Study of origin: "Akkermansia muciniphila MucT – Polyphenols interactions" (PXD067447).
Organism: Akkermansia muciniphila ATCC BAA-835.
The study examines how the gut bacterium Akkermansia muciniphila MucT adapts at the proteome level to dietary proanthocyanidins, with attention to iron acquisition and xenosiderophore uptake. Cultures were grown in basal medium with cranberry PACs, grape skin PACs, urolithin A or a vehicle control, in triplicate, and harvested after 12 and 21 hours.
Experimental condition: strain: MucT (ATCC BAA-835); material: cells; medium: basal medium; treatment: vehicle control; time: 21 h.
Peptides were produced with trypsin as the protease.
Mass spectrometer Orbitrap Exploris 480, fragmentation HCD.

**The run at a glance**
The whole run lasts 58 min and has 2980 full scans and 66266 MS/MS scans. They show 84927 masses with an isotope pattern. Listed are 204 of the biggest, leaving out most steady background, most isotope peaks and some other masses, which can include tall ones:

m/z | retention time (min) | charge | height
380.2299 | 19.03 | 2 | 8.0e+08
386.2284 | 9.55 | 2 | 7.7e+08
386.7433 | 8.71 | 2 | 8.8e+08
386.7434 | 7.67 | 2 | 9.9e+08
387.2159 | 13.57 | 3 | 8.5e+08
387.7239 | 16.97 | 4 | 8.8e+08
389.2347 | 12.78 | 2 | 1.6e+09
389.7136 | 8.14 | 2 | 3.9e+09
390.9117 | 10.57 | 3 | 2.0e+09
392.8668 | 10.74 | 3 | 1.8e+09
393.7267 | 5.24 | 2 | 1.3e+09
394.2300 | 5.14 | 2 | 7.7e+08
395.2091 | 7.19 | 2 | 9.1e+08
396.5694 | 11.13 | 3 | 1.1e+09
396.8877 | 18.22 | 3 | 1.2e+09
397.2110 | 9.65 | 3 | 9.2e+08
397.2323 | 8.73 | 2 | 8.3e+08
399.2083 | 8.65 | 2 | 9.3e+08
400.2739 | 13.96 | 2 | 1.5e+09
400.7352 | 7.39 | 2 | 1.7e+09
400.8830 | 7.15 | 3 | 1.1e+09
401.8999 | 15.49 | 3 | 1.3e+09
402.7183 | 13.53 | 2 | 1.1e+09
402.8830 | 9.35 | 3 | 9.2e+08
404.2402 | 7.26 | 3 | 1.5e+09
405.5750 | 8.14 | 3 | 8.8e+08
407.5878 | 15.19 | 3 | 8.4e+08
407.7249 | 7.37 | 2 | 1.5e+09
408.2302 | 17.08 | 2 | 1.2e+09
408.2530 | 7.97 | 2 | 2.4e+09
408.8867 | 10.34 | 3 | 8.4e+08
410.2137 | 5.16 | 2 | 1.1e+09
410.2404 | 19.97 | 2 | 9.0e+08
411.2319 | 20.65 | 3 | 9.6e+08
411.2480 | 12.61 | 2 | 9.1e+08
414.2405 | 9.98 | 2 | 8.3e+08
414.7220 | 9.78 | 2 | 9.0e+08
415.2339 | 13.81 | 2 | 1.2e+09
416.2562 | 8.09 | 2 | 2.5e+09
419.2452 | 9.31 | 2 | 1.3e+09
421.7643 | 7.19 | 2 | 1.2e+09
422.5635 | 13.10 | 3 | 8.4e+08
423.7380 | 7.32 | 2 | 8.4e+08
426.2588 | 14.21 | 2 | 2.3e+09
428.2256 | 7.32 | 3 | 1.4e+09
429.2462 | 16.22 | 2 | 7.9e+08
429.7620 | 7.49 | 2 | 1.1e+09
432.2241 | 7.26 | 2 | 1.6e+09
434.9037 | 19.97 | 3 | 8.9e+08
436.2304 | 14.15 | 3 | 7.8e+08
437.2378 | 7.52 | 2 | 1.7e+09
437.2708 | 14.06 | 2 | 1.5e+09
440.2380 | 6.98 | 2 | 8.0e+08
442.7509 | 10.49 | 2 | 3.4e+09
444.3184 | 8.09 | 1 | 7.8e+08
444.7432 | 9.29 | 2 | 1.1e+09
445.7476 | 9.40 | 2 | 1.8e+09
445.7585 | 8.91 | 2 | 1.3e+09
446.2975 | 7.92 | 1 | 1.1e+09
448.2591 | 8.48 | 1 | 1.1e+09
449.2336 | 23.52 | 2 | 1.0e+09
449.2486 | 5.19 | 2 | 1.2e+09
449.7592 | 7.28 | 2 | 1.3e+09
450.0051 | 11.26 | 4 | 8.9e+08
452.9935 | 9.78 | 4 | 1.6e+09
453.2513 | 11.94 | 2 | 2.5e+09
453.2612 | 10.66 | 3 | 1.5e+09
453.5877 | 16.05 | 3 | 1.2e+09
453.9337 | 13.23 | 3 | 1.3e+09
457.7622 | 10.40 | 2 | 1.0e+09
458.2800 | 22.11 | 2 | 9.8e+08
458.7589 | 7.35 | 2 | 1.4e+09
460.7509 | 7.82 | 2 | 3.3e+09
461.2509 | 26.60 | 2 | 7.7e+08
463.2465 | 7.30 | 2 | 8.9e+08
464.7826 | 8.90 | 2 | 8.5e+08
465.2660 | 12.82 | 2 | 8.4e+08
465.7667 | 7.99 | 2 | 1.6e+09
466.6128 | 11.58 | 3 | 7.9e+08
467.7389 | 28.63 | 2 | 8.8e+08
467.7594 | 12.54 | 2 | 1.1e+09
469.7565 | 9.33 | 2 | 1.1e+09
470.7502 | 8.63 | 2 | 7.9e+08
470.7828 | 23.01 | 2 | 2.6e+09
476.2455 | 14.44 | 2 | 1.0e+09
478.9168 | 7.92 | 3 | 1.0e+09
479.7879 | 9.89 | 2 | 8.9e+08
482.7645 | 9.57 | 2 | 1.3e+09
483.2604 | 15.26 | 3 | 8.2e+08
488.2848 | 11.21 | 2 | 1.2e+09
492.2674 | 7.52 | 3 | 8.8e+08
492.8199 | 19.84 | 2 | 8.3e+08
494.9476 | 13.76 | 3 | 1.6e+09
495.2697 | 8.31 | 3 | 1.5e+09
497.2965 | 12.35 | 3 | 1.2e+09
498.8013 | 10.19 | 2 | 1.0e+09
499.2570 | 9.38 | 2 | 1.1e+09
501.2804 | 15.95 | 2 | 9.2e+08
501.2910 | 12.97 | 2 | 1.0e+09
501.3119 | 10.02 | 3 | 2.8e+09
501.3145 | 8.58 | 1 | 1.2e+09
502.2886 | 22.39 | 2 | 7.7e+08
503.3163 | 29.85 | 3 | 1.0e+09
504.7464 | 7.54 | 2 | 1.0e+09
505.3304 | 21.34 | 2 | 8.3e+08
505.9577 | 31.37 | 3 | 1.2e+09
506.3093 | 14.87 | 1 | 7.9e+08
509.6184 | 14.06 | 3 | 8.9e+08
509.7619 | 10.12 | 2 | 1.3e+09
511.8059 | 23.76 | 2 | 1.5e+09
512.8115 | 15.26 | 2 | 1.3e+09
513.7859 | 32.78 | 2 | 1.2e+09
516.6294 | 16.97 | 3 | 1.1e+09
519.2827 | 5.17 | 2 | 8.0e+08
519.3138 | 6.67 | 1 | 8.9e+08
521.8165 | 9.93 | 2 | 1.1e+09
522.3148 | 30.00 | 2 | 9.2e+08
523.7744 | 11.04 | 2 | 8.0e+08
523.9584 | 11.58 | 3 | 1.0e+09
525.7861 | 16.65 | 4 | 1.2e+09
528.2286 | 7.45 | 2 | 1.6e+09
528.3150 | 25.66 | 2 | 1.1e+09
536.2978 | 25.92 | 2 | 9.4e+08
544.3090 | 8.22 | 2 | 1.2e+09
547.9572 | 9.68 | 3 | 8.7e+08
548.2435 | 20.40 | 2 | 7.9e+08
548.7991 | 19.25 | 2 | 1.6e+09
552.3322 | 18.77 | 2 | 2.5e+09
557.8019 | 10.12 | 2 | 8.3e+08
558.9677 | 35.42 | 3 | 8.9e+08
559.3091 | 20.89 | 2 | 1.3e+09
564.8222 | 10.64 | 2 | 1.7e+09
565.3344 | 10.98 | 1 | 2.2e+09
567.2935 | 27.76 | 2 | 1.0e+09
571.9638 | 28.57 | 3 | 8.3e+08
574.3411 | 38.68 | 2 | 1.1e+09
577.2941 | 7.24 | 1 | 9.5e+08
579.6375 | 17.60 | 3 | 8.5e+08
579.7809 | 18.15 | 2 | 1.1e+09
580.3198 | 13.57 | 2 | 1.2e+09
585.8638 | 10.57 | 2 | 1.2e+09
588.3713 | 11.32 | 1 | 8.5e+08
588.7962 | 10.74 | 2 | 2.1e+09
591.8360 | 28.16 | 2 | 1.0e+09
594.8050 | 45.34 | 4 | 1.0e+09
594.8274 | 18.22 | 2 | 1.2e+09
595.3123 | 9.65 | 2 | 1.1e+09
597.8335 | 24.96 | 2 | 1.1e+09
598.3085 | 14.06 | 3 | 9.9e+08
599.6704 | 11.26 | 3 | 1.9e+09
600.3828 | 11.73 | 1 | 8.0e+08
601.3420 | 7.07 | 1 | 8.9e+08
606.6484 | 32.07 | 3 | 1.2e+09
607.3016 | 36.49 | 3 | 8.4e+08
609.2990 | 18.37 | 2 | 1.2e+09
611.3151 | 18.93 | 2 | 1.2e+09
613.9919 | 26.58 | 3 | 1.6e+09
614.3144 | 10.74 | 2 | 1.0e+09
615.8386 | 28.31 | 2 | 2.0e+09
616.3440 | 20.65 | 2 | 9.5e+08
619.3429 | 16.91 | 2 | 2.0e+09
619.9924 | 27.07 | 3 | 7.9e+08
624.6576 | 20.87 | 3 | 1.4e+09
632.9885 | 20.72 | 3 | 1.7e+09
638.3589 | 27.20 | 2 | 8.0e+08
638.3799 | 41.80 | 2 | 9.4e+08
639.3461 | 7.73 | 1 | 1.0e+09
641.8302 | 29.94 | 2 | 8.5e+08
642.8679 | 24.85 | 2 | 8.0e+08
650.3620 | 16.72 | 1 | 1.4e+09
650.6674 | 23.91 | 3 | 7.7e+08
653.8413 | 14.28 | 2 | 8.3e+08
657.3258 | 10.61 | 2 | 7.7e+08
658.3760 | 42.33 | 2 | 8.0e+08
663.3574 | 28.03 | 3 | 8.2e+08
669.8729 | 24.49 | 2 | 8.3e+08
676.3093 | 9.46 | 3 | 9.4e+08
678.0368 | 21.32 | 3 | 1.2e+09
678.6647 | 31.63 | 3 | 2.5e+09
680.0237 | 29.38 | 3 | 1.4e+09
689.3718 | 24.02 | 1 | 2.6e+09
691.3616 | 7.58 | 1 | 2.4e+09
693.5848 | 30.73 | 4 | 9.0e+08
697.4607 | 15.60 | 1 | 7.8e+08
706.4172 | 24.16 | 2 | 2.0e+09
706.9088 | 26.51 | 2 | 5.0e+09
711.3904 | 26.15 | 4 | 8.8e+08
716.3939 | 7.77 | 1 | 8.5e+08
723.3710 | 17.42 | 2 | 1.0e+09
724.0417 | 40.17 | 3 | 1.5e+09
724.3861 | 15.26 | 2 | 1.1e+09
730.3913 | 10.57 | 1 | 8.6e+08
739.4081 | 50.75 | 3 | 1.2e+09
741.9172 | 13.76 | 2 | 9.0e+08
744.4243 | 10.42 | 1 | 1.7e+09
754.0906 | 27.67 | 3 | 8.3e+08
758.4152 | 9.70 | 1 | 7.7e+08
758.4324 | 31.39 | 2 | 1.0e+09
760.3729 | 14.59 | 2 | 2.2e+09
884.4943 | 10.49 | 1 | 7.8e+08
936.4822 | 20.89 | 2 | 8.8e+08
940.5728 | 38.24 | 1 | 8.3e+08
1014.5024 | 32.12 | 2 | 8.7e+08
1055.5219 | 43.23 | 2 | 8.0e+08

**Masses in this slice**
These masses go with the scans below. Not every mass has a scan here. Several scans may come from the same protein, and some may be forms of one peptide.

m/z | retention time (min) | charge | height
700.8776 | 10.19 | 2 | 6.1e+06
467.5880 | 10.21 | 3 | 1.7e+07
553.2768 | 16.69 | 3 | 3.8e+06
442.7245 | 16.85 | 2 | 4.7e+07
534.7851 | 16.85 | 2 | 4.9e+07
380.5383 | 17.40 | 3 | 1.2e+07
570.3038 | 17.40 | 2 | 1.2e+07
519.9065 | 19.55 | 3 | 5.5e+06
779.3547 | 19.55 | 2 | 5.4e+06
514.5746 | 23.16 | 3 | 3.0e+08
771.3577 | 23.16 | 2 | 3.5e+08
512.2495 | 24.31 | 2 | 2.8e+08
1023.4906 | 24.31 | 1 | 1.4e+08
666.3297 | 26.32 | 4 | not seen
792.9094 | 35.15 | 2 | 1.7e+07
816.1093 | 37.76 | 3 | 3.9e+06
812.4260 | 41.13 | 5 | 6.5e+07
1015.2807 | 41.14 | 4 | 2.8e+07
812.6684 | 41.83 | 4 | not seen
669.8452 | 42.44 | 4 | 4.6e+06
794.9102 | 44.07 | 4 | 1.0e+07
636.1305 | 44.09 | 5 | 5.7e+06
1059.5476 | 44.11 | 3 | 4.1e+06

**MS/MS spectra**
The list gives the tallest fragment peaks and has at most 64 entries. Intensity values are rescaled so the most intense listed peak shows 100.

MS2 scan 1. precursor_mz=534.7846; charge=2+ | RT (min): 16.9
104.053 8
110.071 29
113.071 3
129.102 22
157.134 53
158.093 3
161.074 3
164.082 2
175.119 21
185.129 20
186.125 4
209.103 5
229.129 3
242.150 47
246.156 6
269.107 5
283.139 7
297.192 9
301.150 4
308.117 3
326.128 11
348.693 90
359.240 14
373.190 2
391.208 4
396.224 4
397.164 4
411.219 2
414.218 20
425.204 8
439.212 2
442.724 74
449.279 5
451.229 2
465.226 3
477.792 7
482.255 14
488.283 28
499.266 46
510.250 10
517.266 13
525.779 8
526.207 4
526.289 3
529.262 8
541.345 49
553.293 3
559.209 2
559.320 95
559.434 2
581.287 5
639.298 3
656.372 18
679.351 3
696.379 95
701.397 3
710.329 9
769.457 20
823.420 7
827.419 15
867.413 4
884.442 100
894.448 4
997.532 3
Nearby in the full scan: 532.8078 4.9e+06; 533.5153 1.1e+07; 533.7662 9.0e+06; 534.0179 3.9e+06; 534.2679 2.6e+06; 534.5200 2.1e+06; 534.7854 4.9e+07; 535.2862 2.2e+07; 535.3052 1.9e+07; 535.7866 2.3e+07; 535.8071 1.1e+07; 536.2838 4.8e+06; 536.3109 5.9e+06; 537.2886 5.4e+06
Explained peaks: y1 +R 175.12, y2 +A 246.16, y3 +L 359.24, y4 +E 488.28, y5 +A 559.32, y6 +H 696.38, y6^2 348.69, y7 +M 827.42, y7^2 414.22, y8 +G 884.44, y8^2 442.72, y9 +L 997.53, y9^2 499.27, b2 +AL 185.13, b3 +G 242.15, b4 +M 373.19, b5 +H 510.25, b6 +A 581.29, b7 +E 710.33, b8 +L 823.42, b9 +A 894.45, y1-17 158.09, y2-17 229.13, y6-17 679.35, y8-17 867.41, a2 157.13, a5 482.26, a6 553.29, parent-18^2 525.78, internal HA 209.10, internal MH 269.11, internal GMH 326.13, internal GMHA 397.16, internal LGMH 439.21, internal HAEL 451.23, imm M 104.05, imm H 110.07
Possible identities:
* ALGMHAELAR: 99%

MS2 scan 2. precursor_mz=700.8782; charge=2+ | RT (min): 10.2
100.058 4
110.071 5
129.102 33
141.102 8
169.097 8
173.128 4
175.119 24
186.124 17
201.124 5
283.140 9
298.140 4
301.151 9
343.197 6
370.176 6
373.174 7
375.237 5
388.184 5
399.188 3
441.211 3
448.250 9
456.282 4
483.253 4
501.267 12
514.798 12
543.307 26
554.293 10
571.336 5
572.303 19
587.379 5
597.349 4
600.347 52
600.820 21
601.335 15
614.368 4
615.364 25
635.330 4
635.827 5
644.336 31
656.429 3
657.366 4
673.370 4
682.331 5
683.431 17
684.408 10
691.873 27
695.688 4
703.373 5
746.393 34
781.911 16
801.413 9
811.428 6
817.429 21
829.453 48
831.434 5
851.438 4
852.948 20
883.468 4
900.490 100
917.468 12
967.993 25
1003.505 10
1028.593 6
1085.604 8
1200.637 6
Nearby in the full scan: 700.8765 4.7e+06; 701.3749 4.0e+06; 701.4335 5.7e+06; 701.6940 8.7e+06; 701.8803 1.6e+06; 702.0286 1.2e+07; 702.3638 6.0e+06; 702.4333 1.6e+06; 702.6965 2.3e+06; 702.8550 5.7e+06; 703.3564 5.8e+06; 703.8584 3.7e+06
Explained peaks: y1 +R 175.12, y3 +SI 375.24, y5 +PQ 600.35, y7 +QT 829.45, y8 +A 900.49, y9 +K 1028.59, y9^2 514.80, y10 +G 1085.60, y10^2 543.31, y11 +D 1200.64, y11^2 600.82, y12^2 +S 644.34, b2 +LS 201.12, b4 +DG 373.17, b5 +K 501.27, b6 +A 572.30, b8 +QT 801.41, y8-17 883.47, y12-18^2 635.33, y12-17^2 635.83, b3-18 298.14, b5-18 483.25, b6-18 554.29, a2 173.13, parent-18^2 691.87, internal GK 186.12, internal DGK 301.15, internal SDGK 388.18
Possible identities:
* LSDGKAQTPQSIR: 99%

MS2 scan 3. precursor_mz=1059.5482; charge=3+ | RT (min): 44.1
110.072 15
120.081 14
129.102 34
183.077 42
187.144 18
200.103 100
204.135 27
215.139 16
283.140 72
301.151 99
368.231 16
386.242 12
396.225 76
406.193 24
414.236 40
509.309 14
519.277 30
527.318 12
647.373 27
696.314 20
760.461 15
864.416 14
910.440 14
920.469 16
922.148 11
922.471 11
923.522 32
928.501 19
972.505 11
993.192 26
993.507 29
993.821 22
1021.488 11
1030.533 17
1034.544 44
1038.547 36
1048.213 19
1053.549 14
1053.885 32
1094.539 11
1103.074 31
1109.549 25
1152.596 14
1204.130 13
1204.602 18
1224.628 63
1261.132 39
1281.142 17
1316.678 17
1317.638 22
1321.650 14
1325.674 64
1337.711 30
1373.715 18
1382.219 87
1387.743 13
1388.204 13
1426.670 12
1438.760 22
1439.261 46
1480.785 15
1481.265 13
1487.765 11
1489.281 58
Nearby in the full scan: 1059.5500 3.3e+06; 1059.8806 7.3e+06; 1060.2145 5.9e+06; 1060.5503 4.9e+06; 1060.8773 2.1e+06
Explained peaks: y2 +GK 204.14, y4 +SD 406.19, y5 +L 519.28, y6 +K 647.37, y7 +L 760.46, y8 +Y 923.52, y9 +D 1038.55, y10 +W 1224.63, y11 +L 1337.71, y15^2 928.50, y17^2 +PD 1034.54, y18^2 +H 1103.07, y19^2 +V 1152.60, y21^2 +NC 1261.13, b2 +AQ 200.10, b3 +T 301.15, b4 +I 414.24, b5 +I 527.32, b10 1109.55, y1-18 129.10, b2-17 183.08, b3-18 283.14, b4-18 396.23, b5-18 509.31, a4 386.24, parent-18^3 1053.55, internal TI-28 187.14, internal TI 215.14, imm H 110.07, parent-18^3 M+1 1053.89
Possible identities:
* AQTIIENCVHPDYKNILWDYLKLSDGK: 99%

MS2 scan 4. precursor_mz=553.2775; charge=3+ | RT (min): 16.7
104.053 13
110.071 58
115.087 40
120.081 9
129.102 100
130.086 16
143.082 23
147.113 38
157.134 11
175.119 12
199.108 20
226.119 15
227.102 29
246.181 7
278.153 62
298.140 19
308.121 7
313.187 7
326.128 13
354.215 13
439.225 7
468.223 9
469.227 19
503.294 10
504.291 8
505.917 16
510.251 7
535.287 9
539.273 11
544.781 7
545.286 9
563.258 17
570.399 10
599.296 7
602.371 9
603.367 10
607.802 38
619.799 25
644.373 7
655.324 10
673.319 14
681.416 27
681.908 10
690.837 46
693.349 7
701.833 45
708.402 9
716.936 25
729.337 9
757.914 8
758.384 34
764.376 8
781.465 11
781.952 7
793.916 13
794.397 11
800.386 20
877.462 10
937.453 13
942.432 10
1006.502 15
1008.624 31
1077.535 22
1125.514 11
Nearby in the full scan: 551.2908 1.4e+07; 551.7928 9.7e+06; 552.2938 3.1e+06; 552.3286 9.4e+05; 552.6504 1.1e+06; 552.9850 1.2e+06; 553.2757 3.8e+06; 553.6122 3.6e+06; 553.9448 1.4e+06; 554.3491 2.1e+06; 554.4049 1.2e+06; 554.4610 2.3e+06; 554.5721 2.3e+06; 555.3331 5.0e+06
Explained peaks: y1 +K 147.11, y2 +M 278.15, y7 764.38, y8 +L 877.46, y9 +E 1006.50, y10 +A 1077.54, y10^2 539.27, y11^2 +H 607.80, y12^2 +M 673.32, y13^2 +G 701.83, y13^3 468.22, y14^3 +L 505.92, b2 +AA 143.08, b4 +LG 313.19, b14^2 690.84, y1-18 129.10, y1-17 130.09, a2 115.09, internal GMH 326.13, imm M 104.05, imm H 110.07
Possible identities:
* AALGMHAELARSGDMK: 99%

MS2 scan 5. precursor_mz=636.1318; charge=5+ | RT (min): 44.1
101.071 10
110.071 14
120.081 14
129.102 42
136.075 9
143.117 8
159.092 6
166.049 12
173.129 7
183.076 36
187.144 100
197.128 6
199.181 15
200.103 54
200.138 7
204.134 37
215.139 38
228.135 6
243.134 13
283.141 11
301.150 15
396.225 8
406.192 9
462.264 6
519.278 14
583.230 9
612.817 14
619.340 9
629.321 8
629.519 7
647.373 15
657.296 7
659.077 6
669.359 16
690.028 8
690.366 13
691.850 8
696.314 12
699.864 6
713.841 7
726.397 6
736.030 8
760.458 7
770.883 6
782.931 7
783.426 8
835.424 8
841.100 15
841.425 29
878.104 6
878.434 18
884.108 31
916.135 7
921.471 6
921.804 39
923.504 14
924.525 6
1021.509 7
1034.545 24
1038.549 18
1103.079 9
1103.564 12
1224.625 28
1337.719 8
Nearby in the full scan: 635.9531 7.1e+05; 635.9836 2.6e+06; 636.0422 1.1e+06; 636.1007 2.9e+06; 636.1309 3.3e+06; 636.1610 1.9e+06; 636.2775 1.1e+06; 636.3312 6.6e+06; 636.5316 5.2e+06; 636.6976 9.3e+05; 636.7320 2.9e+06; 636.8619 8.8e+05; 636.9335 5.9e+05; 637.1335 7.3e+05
The same neutral mass as scan 3, in a different charge state and at about the same time. Shared peaks include that scan's y6, y7, y8, y9, y10, y11, y17^2 and y18^2.
Explained peaks: y2 +GK 204.13, y4 +SD 406.19, y5 +L 519.28, y6 +K 647.37, y7 +L 760.46, y8 +Y 923.50, y8^2 462.26, y9 +D 1038.55, y10 +W 1224.63, y10^2 612.82, y11 +L 1337.72, y11^2 669.36, y13^2 +NI 782.93, y15^3 +YK 619.34, y17^2 +PD 1034.55, y17^3 690.03, y18^2 +H 1103.08, y21^3 +NCV 841.10, y22^3 +E 884.11, y23^3 +I 921.80, b2 +AQ 200.10, b3 +T 301.15, y1-18 129.10, y9-17 1021.51, b2-17 183.08, b3-18 283.14, b4-18 396.23, internal TI-28 187.14, internal TI-18 197.13, internal NI-28 200.14, internal TI 215.14, internal NI 228.14, internal IE 243.13, imm Q 101.07, imm H 110.07, imm Y 136.08, imm W 159.09, y17^3 M+1 690.37, y13^2 M+1 783.43
Possible identities:
* AQTIIENCVHPDYKNILWDYLKLSDGK: 99%

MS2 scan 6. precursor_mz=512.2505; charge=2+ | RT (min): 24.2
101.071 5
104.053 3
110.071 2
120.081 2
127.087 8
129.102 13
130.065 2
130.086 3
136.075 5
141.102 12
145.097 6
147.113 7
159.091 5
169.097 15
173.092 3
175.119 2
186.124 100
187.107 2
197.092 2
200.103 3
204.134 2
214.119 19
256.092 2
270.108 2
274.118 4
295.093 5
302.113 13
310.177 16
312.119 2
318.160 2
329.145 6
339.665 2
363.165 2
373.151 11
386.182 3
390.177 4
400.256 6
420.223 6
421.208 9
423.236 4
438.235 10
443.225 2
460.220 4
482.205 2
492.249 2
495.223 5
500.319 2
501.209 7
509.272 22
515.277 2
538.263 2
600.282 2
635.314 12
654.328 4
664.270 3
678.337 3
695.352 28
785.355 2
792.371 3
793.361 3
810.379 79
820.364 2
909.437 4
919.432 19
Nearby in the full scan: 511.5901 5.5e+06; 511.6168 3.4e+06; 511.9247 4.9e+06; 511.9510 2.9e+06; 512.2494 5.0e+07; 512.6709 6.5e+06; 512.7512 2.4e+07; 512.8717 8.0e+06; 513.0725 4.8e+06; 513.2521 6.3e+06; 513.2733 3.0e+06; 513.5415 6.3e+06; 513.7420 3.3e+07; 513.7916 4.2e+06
Explained peaks: y1 +K 147.11, y2 +Y 310.18, y3 +Q 438.24, y4 +A 509.27, y5 +W 695.35, y6 +D 810.38, b2 +NV 214.12, b3 +D 329.15, y1-18 129.10, y1-17 130.09, y3-18 420.22, y3-17 421.21, y4-17 492.25, y5-17^2 339.67, y6-18 792.37, b2-17 197.09, b3-17 312.12, a2 186.12, internal AQ 200.10, internal DW-28 274.12, internal DW 302.11, internal AQY 363.17, internal DWA 373.15, internal WAQ 386.18, internal DWAQ 501.21, imm Q 101.07, imm Y 136.08, imm W 159.09
Possible identities:
* NVDWAQYK: 99%
Likely interfering peptide: NAKEPNMLPDTFR [z=3] - y1 175.12, y3 423.24, b4 443.23, y4 538.26, y5 635.31

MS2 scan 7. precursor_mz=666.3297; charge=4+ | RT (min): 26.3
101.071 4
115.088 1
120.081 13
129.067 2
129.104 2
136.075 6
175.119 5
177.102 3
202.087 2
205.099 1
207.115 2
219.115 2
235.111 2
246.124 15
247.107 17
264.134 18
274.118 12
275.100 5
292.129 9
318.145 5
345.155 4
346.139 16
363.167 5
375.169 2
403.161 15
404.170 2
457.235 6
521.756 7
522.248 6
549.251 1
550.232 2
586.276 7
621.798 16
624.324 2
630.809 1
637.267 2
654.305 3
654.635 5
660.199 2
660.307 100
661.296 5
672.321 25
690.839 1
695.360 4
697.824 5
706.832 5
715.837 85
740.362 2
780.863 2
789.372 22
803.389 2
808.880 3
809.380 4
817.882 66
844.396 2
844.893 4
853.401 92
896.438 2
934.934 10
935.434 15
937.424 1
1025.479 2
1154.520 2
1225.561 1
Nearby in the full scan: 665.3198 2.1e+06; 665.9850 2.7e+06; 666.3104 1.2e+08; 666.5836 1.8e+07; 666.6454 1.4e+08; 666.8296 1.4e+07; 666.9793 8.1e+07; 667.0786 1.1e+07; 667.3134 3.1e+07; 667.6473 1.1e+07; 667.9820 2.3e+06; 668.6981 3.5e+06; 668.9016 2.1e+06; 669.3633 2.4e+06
Explained peaks: y5 695.36, y19^3 740.36, y22^4 +LGM 630.81, b14^2 690.84, y1-18 129.10, b13-18^2 624.32, a2 115.09, imm Q 101.07, imm Y 136.08
Possible identities:
* AALGMHAELARSGDMKNVDWAQYK: 60%

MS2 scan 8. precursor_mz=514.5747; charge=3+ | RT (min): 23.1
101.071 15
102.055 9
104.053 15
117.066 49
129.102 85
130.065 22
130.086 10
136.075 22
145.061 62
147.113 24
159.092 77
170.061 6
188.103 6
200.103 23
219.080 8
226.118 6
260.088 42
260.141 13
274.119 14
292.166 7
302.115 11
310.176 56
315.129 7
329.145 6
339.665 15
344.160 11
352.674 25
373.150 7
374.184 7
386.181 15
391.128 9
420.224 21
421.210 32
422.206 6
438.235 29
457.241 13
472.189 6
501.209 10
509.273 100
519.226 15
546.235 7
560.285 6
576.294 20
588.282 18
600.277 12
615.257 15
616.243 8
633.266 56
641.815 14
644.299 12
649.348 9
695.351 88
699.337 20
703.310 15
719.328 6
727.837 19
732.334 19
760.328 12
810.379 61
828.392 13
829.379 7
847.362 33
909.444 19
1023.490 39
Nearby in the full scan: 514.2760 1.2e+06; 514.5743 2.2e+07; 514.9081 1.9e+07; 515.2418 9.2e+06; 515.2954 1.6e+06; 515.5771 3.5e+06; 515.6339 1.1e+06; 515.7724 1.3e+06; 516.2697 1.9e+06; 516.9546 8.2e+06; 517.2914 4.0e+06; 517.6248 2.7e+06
Compared with scan 6, this peptide measures about 518.22 Da heavier. The peaks in common include scan 6's y1, y2, y3, y4, y5 and y6. Shifted by that mass: that scan's b2 to 732.33 (b7 here), b3 to 847.36 (b8 here).
Explained peaks: y1 +K 147.11, y2 +Y 310.18, y3 +Q 438.24, y4 +A 509.27, y5 +W 695.35, y6 +D 810.38, y7 +V 909.44, y8 +N 1023.49, y9^2 +K 576.29, y10^2 +M 641.82, y11^2 +D 699.34, y12^2 +G 727.84, b2 +SG 145.06, b3 +D 260.09, b4 +M 391.13, b5 +K 519.23, b6 +N 633.27, b7 +V 732.33, b8 +D 847.36, y1-18 129.10, y1-17 130.09, y2-18 292.17, y3-18 420.22, y3-17 421.21, y5-17^2 339.67, y12-17^2 719.33, b5-18 501.21, b6-18 615.26, b6-17 616.24, a2 117.07, internal AQ 200.10, internal MK 260.14, internal DW-28 274.12, internal DW 302.12, internal NVD 329.15, internal DWA 373.15, internal MKN 374.18, internal WAQ 386.18, internal KNVD 457.24, imm Q 101.07, imm M 104.05, imm Y 136.08, imm W 159.09
Possible identities:
* SGDMKNVDWAQYK: 99%

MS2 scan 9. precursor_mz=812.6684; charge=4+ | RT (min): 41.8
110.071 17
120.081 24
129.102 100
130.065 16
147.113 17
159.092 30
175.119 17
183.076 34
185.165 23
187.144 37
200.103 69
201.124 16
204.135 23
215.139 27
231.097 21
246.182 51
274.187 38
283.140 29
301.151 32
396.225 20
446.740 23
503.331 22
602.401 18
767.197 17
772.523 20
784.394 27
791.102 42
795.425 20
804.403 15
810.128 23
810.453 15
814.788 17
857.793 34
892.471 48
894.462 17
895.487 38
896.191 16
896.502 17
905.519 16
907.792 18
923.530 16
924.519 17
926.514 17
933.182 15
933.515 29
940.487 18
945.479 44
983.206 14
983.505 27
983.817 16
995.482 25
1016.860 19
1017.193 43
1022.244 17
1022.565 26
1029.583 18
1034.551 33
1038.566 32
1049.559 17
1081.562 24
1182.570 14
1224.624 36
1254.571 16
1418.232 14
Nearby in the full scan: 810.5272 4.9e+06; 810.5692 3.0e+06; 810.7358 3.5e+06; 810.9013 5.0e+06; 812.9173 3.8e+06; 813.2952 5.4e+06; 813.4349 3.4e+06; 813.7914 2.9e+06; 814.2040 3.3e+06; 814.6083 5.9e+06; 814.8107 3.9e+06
Explained peaks: y1 +K 147.11, y2 +G 204.14, y8 923.53, y9 +D 1038.57, y10 +W 1224.62, y17^2 1034.55, y22^3 907.79, y23^3 +I 945.48, y25^3 +TI 1016.86, b2 +AQ 200.10, b3 +T 301.15, y1-18 129.10, y8-18 905.52, b2-17 183.08, b3-18 283.14, b4-18 396.23, imm H 110.07, imm W 159.09, y25^3 M+1 1017.19
Possible identities:
* AQTIIENC[Propionamide]VHPDYKNILWDYLKLSDGK: 35%

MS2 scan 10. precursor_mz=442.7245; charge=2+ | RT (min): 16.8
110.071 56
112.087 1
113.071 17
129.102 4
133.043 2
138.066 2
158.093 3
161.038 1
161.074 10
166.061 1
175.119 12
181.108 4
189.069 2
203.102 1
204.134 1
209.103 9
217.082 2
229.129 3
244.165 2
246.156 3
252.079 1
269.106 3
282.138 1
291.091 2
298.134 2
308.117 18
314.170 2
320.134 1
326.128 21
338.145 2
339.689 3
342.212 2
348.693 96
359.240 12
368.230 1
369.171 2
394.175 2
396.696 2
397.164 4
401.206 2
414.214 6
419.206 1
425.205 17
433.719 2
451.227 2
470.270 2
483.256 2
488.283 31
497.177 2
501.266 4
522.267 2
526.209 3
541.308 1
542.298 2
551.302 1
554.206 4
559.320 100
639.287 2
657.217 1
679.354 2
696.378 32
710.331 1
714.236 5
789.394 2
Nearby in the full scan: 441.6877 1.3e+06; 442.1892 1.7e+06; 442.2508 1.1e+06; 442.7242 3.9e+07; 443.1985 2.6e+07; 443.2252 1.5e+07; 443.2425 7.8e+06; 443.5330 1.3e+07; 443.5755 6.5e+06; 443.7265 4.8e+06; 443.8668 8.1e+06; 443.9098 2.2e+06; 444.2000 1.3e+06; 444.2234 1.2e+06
Against scan 1, this peptide measures about 184.12 Da lighter. The two peak together, so the shorter may have broken off the longer in the ion source. Recurring here: scan 1's y1, y2, y3, y4, y5, y6, y6^2 and y7^2. Moved by the same mass: scan 1's b4 to 189.07 (b2 here), b5 to 326.13 (b3 here), b6 to 397.16 (b4 here), b7 to 526.21 (b5 here), b8 to 639.29 (b6 here).
Explained peaks: y1 +R 175.12, y2 +A 246.16, y3 +L 359.24, y4 +E 488.28, y5 +A 559.32, y6 +H 696.38, y6^2 348.69, y7^2 +M 414.21, b2 +GM 189.07, b3 +H 326.13, b4 +A 397.16, b5 +E 526.21, b6 +L 639.29, b7 +A 710.33, y1-17 158.09, y2-17 229.13, y3-17 342.21, y4-18 470.27, y5-18 541.31, y5-17 542.30, y6-17 679.35, y6-18^2 339.69, b3-18 308.12, a2 161.07, a3 298.13, a4 369.17, parent-18^2 433.72, internal HA-28 181.11, internal HA 209.10, internal MH 269.11, internal AEL 314.17, internal HAE-18 320.13, internal HAE 338.15, internal HAEL 451.23, imm H 110.07, imm R-17 112.09
Possible identities:
* GMHAELAR: 99%

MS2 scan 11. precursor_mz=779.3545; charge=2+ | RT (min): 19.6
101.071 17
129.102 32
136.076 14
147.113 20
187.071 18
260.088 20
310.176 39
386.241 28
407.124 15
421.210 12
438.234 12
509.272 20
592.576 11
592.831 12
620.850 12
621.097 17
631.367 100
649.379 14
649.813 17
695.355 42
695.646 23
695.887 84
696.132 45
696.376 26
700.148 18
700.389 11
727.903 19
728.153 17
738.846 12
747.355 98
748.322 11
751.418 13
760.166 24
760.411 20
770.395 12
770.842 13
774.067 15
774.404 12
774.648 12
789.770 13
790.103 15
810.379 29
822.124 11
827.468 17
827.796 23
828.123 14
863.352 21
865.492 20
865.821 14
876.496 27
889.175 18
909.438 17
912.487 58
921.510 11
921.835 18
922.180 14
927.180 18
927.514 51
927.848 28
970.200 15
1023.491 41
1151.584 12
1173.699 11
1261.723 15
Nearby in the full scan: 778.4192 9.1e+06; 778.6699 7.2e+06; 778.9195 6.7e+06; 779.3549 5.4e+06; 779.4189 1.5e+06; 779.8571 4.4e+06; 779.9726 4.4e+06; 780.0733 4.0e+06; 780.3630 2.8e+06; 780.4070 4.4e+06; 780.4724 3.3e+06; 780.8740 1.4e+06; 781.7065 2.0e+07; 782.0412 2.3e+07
Relative to scan 8, this peptide measures about 15.99 Da heavier. The peaks in common include scan 8's y1, y2, y3, y4, y5, y6, y7 and y8. Moved by the same mass, divided by the ion's charge: scan 8's b4 to 407.12, b7 to 748.32, b8 to 863.35, y10^2 to 649.81.
Explained peaks: y1 +K 147.11, y2 +Y 310.18, y3 +Q 438.23, y4 +A 509.27, y5 +W 695.36, y6 +D 810.38, y7 +V 909.44, y8 +N 1023.49, y9 +K 1151.58, y10^2 +M[Oxidation] 649.81, b3 +SGD 260.09, b4 +M[Oxidation] 407.12, b7 +KNV 748.32, b8 +D 863.35, y1-18 129.10, y3-17 421.21, parent-64^2 747.36, parent-17^2 770.84, imm Q 101.07, imm Y 136.08
Possible identities:
* SGDM[Oxidation]KNVDWAQYK: 99%

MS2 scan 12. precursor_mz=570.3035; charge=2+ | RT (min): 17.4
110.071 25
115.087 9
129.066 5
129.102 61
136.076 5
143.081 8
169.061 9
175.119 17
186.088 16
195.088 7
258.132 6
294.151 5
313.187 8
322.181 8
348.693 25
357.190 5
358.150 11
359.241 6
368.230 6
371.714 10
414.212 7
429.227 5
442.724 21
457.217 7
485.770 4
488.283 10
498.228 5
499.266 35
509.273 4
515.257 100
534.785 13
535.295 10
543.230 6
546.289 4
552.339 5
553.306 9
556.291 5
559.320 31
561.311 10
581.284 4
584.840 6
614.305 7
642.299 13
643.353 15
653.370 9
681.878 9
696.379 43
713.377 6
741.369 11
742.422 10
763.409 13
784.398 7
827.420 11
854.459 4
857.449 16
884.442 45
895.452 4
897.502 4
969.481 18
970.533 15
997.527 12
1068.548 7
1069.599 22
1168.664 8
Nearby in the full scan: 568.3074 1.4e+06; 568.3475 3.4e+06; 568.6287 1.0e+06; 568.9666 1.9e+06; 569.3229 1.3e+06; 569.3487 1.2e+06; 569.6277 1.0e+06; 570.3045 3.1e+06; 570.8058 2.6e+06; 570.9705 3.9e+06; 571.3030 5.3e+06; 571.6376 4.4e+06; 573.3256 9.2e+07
Compared with scan 1, the neutral mass is about 71.04 Da heavier. The peaks in common include scan 1's y6, y6^2, y7, y7^2, y8, y8^2, y9 and y9^2. Moved by the same mass: that scan's b3 to 313.19 (b4 here), b5 to 581.28 (b6 here).
Explained peaks: y1 +R 175.12, y3 +LA 359.24, y4 +E 488.28, y5 +A 559.32, y6 +H 696.38, y6^2 348.69, y7 +M 827.42, y7^2 414.21, y8 +G 884.44, y8^2 442.72, y9 +L 997.53, y9^2 499.27, y10^2 +A 534.79, b2 +AA 143.08, b4 +LG 313.19, b6 +MH 581.28, a2 115.09, imm H 110.07
Possible identities:
* AALGMHAELAR: 99%
Likely interfering peptide: GQYGHVVIDVKPNER [z=3] - b2 186.09, y4 515.26, b5 543.23, b6 642.30, y5 643.35, b7 741.37, y6 742.42, y7 857.45, b9 969.48, y8 970.53, b10 1068.55, y9 1069.60, y10 1168.66

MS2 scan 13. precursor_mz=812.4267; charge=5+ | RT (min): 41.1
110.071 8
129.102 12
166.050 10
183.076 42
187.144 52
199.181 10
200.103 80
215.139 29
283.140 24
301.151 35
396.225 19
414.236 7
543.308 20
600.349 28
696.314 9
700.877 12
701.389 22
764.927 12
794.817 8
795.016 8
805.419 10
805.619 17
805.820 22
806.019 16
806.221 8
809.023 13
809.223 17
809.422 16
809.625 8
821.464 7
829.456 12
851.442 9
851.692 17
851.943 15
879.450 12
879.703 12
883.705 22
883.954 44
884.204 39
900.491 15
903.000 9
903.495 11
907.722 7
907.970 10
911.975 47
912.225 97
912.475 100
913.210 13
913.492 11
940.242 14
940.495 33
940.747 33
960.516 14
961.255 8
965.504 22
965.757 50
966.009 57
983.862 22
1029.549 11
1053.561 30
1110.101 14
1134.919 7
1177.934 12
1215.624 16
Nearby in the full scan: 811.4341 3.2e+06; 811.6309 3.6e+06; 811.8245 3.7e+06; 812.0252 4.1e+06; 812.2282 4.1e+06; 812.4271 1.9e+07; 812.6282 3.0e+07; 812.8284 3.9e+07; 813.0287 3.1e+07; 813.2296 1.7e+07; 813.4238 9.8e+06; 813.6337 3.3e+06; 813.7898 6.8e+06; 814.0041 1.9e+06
Relative to scan 3, this peptide measures about 881.47 Da heavier. The peaks in common include scan 3's b2, b3 and b4.
Explained peaks: y5 600.35, y6 +T 701.39, y7 +Q 829.46, y8 +A 900.49, y10^2 +GK 543.31, y13^2 +LSD 700.88, y14^2 +K 764.93, y15^2 +L 821.46, y16^2 +Y 903.00, y17^2 +D 960.52, y18^2 +W 1053.56, y19^2 +L 1110.10, y25^3 983.86, y26^3 +H 1029.55, y29^3 +NCV 1134.92, y30^3 +E 1177.93, y31^3 +I 1215.62, b2 +AQ 200.10, b3 +T 301.15, b4 +I 414.24, b2-17 183.08, b3-18 283.14, b4-18 396.23, parent-17^5 809.02, imm H 110.07, parent-17^5 M+1 809.22, parent-17^5 M+2 809.42, parent-17^5 M+3 809.63, y16^2 M+1 903.50
Possible identities:
* AQTIIENCVHPDYKNILWDYLKLSDGKAQTPQSIR: 99%

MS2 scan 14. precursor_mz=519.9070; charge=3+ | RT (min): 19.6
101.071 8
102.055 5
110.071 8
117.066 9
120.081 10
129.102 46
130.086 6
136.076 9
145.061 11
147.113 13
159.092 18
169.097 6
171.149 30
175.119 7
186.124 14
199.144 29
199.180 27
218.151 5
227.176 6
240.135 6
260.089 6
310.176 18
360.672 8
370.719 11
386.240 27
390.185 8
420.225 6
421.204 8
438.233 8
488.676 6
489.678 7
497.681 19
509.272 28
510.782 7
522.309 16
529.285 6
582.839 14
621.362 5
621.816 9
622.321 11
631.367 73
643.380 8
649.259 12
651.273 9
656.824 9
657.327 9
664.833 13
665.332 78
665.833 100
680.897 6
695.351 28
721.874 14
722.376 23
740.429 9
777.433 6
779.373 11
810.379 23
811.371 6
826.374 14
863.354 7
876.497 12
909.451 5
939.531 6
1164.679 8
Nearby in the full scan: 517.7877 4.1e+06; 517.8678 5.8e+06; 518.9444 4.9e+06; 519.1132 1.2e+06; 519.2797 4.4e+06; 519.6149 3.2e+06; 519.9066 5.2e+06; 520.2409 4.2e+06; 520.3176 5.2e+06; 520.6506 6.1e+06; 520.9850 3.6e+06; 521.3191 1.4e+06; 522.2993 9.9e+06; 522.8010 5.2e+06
The same neutral mass as scan 11, in a different charge state and at about the same time. Recurring here: that scan's b8, y1, y2, y3, y4, y5, y6 and y7.
Explained peaks: y1 +K 147.11, y2 +Y 310.18, y3 +Q 438.23, y4 +A 509.27, y5 +W 695.35, y6 +D 810.38, y7 +V 909.45, b2 +SG 145.06, b3 +D 260.09, b6 +M[Oxidation]KN 649.26, b8 +VD 863.35, y1-18 129.10, y1-17 130.09, y3-18 420.23, y3-17 421.20, a2 117.07, imm Q 101.07, imm Y 136.08, imm W 159.09
Possible identities:
* SGDM[Oxidation]KNVDWAQYK: 99%
Likely interfering peptide: VVVPPKGAAPSAVPAAK [z=3] - b2 199.14, y2 218.15, y4 386.24, y7 643.38, y8 740.43, y11 939.53, y13 1164.68

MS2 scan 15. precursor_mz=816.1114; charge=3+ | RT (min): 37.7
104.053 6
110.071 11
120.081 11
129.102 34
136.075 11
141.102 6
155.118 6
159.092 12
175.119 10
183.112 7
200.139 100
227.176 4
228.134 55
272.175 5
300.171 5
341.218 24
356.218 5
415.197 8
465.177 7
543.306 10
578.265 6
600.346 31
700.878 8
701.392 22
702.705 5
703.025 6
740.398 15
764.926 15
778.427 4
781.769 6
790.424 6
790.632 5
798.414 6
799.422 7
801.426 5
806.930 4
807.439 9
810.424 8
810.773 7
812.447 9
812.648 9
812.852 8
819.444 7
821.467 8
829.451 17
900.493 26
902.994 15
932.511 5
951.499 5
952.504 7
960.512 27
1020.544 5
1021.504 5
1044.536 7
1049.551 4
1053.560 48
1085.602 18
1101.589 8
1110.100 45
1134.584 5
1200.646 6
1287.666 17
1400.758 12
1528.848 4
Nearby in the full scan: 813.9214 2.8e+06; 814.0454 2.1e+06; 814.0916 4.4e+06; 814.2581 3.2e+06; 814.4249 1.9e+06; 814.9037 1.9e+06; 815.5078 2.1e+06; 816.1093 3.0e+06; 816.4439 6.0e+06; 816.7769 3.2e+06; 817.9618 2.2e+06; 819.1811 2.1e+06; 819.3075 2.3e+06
Relative to scan 2, the neutral mass is about 1045.57 Da heavier. Recurring here: that scan's y1, y5, y7, y8, y10, y10^2 and y11.
Explained peaks: y1 +R 175.12, y5 600.35, y6 +T 701.39, y7 +Q 829.45, y8 +A 900.49, y10 +GK 1085.60, y10^2 543.31, y11 +D 1200.65, y12 +S 1287.67, y13 +L 1400.76, y13^2 700.88, y14 +K 1528.85, y14^2 764.93, y15^2 +L 821.47, y16^2 +Y 902.99, y17^2 +D 960.51, y18^2 +W 1053.56, y18^3 702.71, y19^2 +L 1110.10, y19^3 740.40, b2 +NI 228.13, b3 +L 341.22, y17-18^2 951.50, y18-18^2 1044.54, y19-17^2 1101.59, a2 200.14, parent-17^3 810.42, internal IL 227.18, internal LW-28 272.18, internal LW 300.17, internal LWD 415.20, internal WDY 465.18, internal LWDY 578.27, imm Y 136.08, imm W 159.09
Possible identities:
* NILWDYLKLSDGKAQTPQSIR: 99%

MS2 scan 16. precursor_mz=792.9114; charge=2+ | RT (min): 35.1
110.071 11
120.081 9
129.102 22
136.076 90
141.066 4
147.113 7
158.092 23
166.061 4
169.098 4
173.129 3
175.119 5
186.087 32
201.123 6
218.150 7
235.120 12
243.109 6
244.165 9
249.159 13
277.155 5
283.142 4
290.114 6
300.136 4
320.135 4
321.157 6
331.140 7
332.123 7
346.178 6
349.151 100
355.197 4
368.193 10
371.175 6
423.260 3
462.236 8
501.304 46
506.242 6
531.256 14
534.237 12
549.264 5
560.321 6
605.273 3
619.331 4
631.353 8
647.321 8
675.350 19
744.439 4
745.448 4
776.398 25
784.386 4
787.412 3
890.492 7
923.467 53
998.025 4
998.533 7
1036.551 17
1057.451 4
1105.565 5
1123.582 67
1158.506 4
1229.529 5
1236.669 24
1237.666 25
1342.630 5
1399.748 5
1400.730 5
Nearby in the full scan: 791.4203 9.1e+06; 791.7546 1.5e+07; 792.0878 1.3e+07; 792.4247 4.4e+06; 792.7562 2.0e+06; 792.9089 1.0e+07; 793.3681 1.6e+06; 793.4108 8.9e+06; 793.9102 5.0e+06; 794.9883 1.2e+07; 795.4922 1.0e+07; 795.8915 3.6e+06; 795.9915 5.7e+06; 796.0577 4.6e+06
Explained peaks: y1 +K 147.11, y2 +A 218.15, y5 +PSV 501.30, y6 +C[Propionamide] 675.35, y7 +T 776.40, y8 +F 923.47, y9 +I 1036.55, y10 +S 1123.58, y11 +I 1236.67, b2 +NA 186.09, b3 +Y 349.15, b4 +I 462.24, b5 +S 549.26, y1-18 129.10, y2-17 201.12, y10-18 1105.57, b3-18 331.14, b3-17 332.12, b5-18 531.26, a2 158.09, a3 321.16, internal YI-28 249.16, internal YI 277.16, internal PSVA 355.20, imm F 120.08, imm Y 136.08, y11 M+1 1237.67
Possible identities:
* NAYISIFTC[Propionamide]PSVAK: 90%

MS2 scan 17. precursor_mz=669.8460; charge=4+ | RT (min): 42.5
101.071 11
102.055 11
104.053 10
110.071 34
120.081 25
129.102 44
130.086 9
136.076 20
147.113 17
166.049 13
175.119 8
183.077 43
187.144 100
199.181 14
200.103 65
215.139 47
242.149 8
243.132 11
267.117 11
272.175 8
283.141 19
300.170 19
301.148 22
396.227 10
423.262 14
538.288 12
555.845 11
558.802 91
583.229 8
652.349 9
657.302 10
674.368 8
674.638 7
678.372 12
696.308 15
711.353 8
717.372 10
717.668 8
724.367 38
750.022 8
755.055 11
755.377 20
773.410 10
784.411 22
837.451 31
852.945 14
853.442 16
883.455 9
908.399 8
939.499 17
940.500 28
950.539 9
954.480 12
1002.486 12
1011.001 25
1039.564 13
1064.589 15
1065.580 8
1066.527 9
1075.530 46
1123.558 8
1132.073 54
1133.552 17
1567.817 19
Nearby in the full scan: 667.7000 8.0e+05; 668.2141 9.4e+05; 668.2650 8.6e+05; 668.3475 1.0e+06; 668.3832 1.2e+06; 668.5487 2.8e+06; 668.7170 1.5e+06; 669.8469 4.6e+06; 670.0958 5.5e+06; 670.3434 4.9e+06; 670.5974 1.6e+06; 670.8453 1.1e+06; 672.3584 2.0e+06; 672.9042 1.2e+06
Compared with scan 5, this peptide measures about 500.27 Da lighter. Shared peaks include scan 5's b2 and b3. Shifted by that mass, divided by the ion's charge: scan 5's y9 to 538.29 (y4 here), y10 to 724.37 (y5 here), y11 to 837.45 (y6 here), y17^2 to 784.41 (y12^2 here), y18^2 to 852.95 (y13^2 here).
Explained peaks: y1 +K 147.11, y3 +YL 423.26, y4 +D 538.29, y5 +W 724.37, y6 +L 837.45, y7 +I 950.54, y8 +N 1064.59, y10^2 +YK 678.37, y12 +PD 1567.82, y12^2 784.41, y13^2 +H 852.95, y16^2 +NCV 1011.00, y17^2 +E 1075.53, y18^2 +I 1132.07, y18^3 755.06, b2 +AQ 200.10, b3 +T 301.15, y1-18 129.10, y1-17 130.09, y16-17^2 1002.49, y17-18^2 1066.53, y18-17^2 1123.56, b2-17 183.08, b3-18 283.14, b4-18 396.23, b9-18 954.48, internal TI-28 187.14, internal TI 215.14, internal IE 243.13, internal LW-28 272.18, internal LW 300.17, imm Q 101.07, imm E 102.06, imm H 110.07, imm Y 136.08, y13^2 M+1 853.44
Possible identities:
* AQTIIENCVHPDYKNILWDYLK: 99%

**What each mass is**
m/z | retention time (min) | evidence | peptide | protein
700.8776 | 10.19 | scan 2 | LSDGKAQTPQSIR | Succinate CoA transferase (B2UMA1)
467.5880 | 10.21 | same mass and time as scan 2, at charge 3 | LSDGKAQTPQSIR | Succinate CoA transferase (B2UMA1)
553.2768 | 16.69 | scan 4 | AALGMHAELARSGDMK | Succinate CoA transferase (B2UMA1)
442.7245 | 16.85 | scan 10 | GMHAELAR | Succinate CoA transferase (B2UMA1)
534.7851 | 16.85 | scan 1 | ALGMHAELAR | Succinate CoA transferase (B2UMA1)
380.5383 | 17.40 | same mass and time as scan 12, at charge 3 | AALGMHAELAR | Succinate CoA transferase (B2UMA1)
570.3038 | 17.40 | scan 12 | AALGMHAELAR | Succinate CoA transferase (B2UMA1)
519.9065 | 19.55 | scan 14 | SGDM[Oxidation]KNVDWAQYK | Succinate CoA transferase (B2UMA1)
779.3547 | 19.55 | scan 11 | SGDM[Oxidation]KNVDWAQYK | Succinate CoA transferase (B2UMA1)
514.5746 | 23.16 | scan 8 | SGDMKNVDWAQYK | Succinate CoA transferase (B2UMA1)
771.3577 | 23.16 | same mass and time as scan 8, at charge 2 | SGDMKNVDWAQYK | Succinate CoA transferase (B2UMA1)
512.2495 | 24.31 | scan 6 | NVDWAQYK | Succinate CoA transferase (B2UMA1)
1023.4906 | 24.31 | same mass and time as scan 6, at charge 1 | NVDWAQYK | Succinate CoA transferase (B2UMA1)
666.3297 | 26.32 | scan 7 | AALGMHAELARSGDMKNVDWAQYK (uncertain) | Succinate CoA transferase (B2UMA1), if the peptide is right
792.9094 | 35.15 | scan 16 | NAYISIFTC[Propionamide]PSVAK | Succinate CoA transferase (B2UMA1)
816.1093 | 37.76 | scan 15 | NILWDYLKLSDGKAQTPQSIR | Succinate CoA transferase (B2UMA1)
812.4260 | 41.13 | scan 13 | AQTIIENCVHPDYKNILWDYLKLSDGKAQTPQSIR | Succinate CoA transferase (B2UMA1)
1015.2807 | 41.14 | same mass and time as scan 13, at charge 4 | AQTIIENCVHPDYKNILWDYLKLSDGKAQTPQSIR | Succinate CoA transferase (B2UMA1)
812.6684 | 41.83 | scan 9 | AQTIIENC[Propionamide]VHPDYKNILWDYLKLSDGK (only a guess) | Succinate CoA transferase (B2UMA1), if the peptide is right
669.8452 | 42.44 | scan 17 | AQTIIENCVHPDYKNILWDYLK | Succinate CoA transferase (B2UMA1)
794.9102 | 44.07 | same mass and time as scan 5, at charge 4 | AQTIIENCVHPDYKNILWDYLKLSDGK | Succinate CoA transferase (B2UMA1)
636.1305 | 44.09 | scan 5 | AQTIIENCVHPDYKNILWDYLKLSDGK | Succinate CoA transferase (B2UMA1)
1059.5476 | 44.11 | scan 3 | AQTIIENCVHPDYKNILWDYLKLSDGK | Succinate CoA transferase (B2UMA1)

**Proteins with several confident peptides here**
- Scans 1, 2, 3, 4, 5, 6, 8, 10, 11, 12, 13, 14, 15, 16 and 17: 12 peptides of Succinate CoA transferase (Amuc_0206, B2UMA1). These scans cover residues 385-398 and 440-498 of its 498 residues. Scans 7 and 9 may belong here too.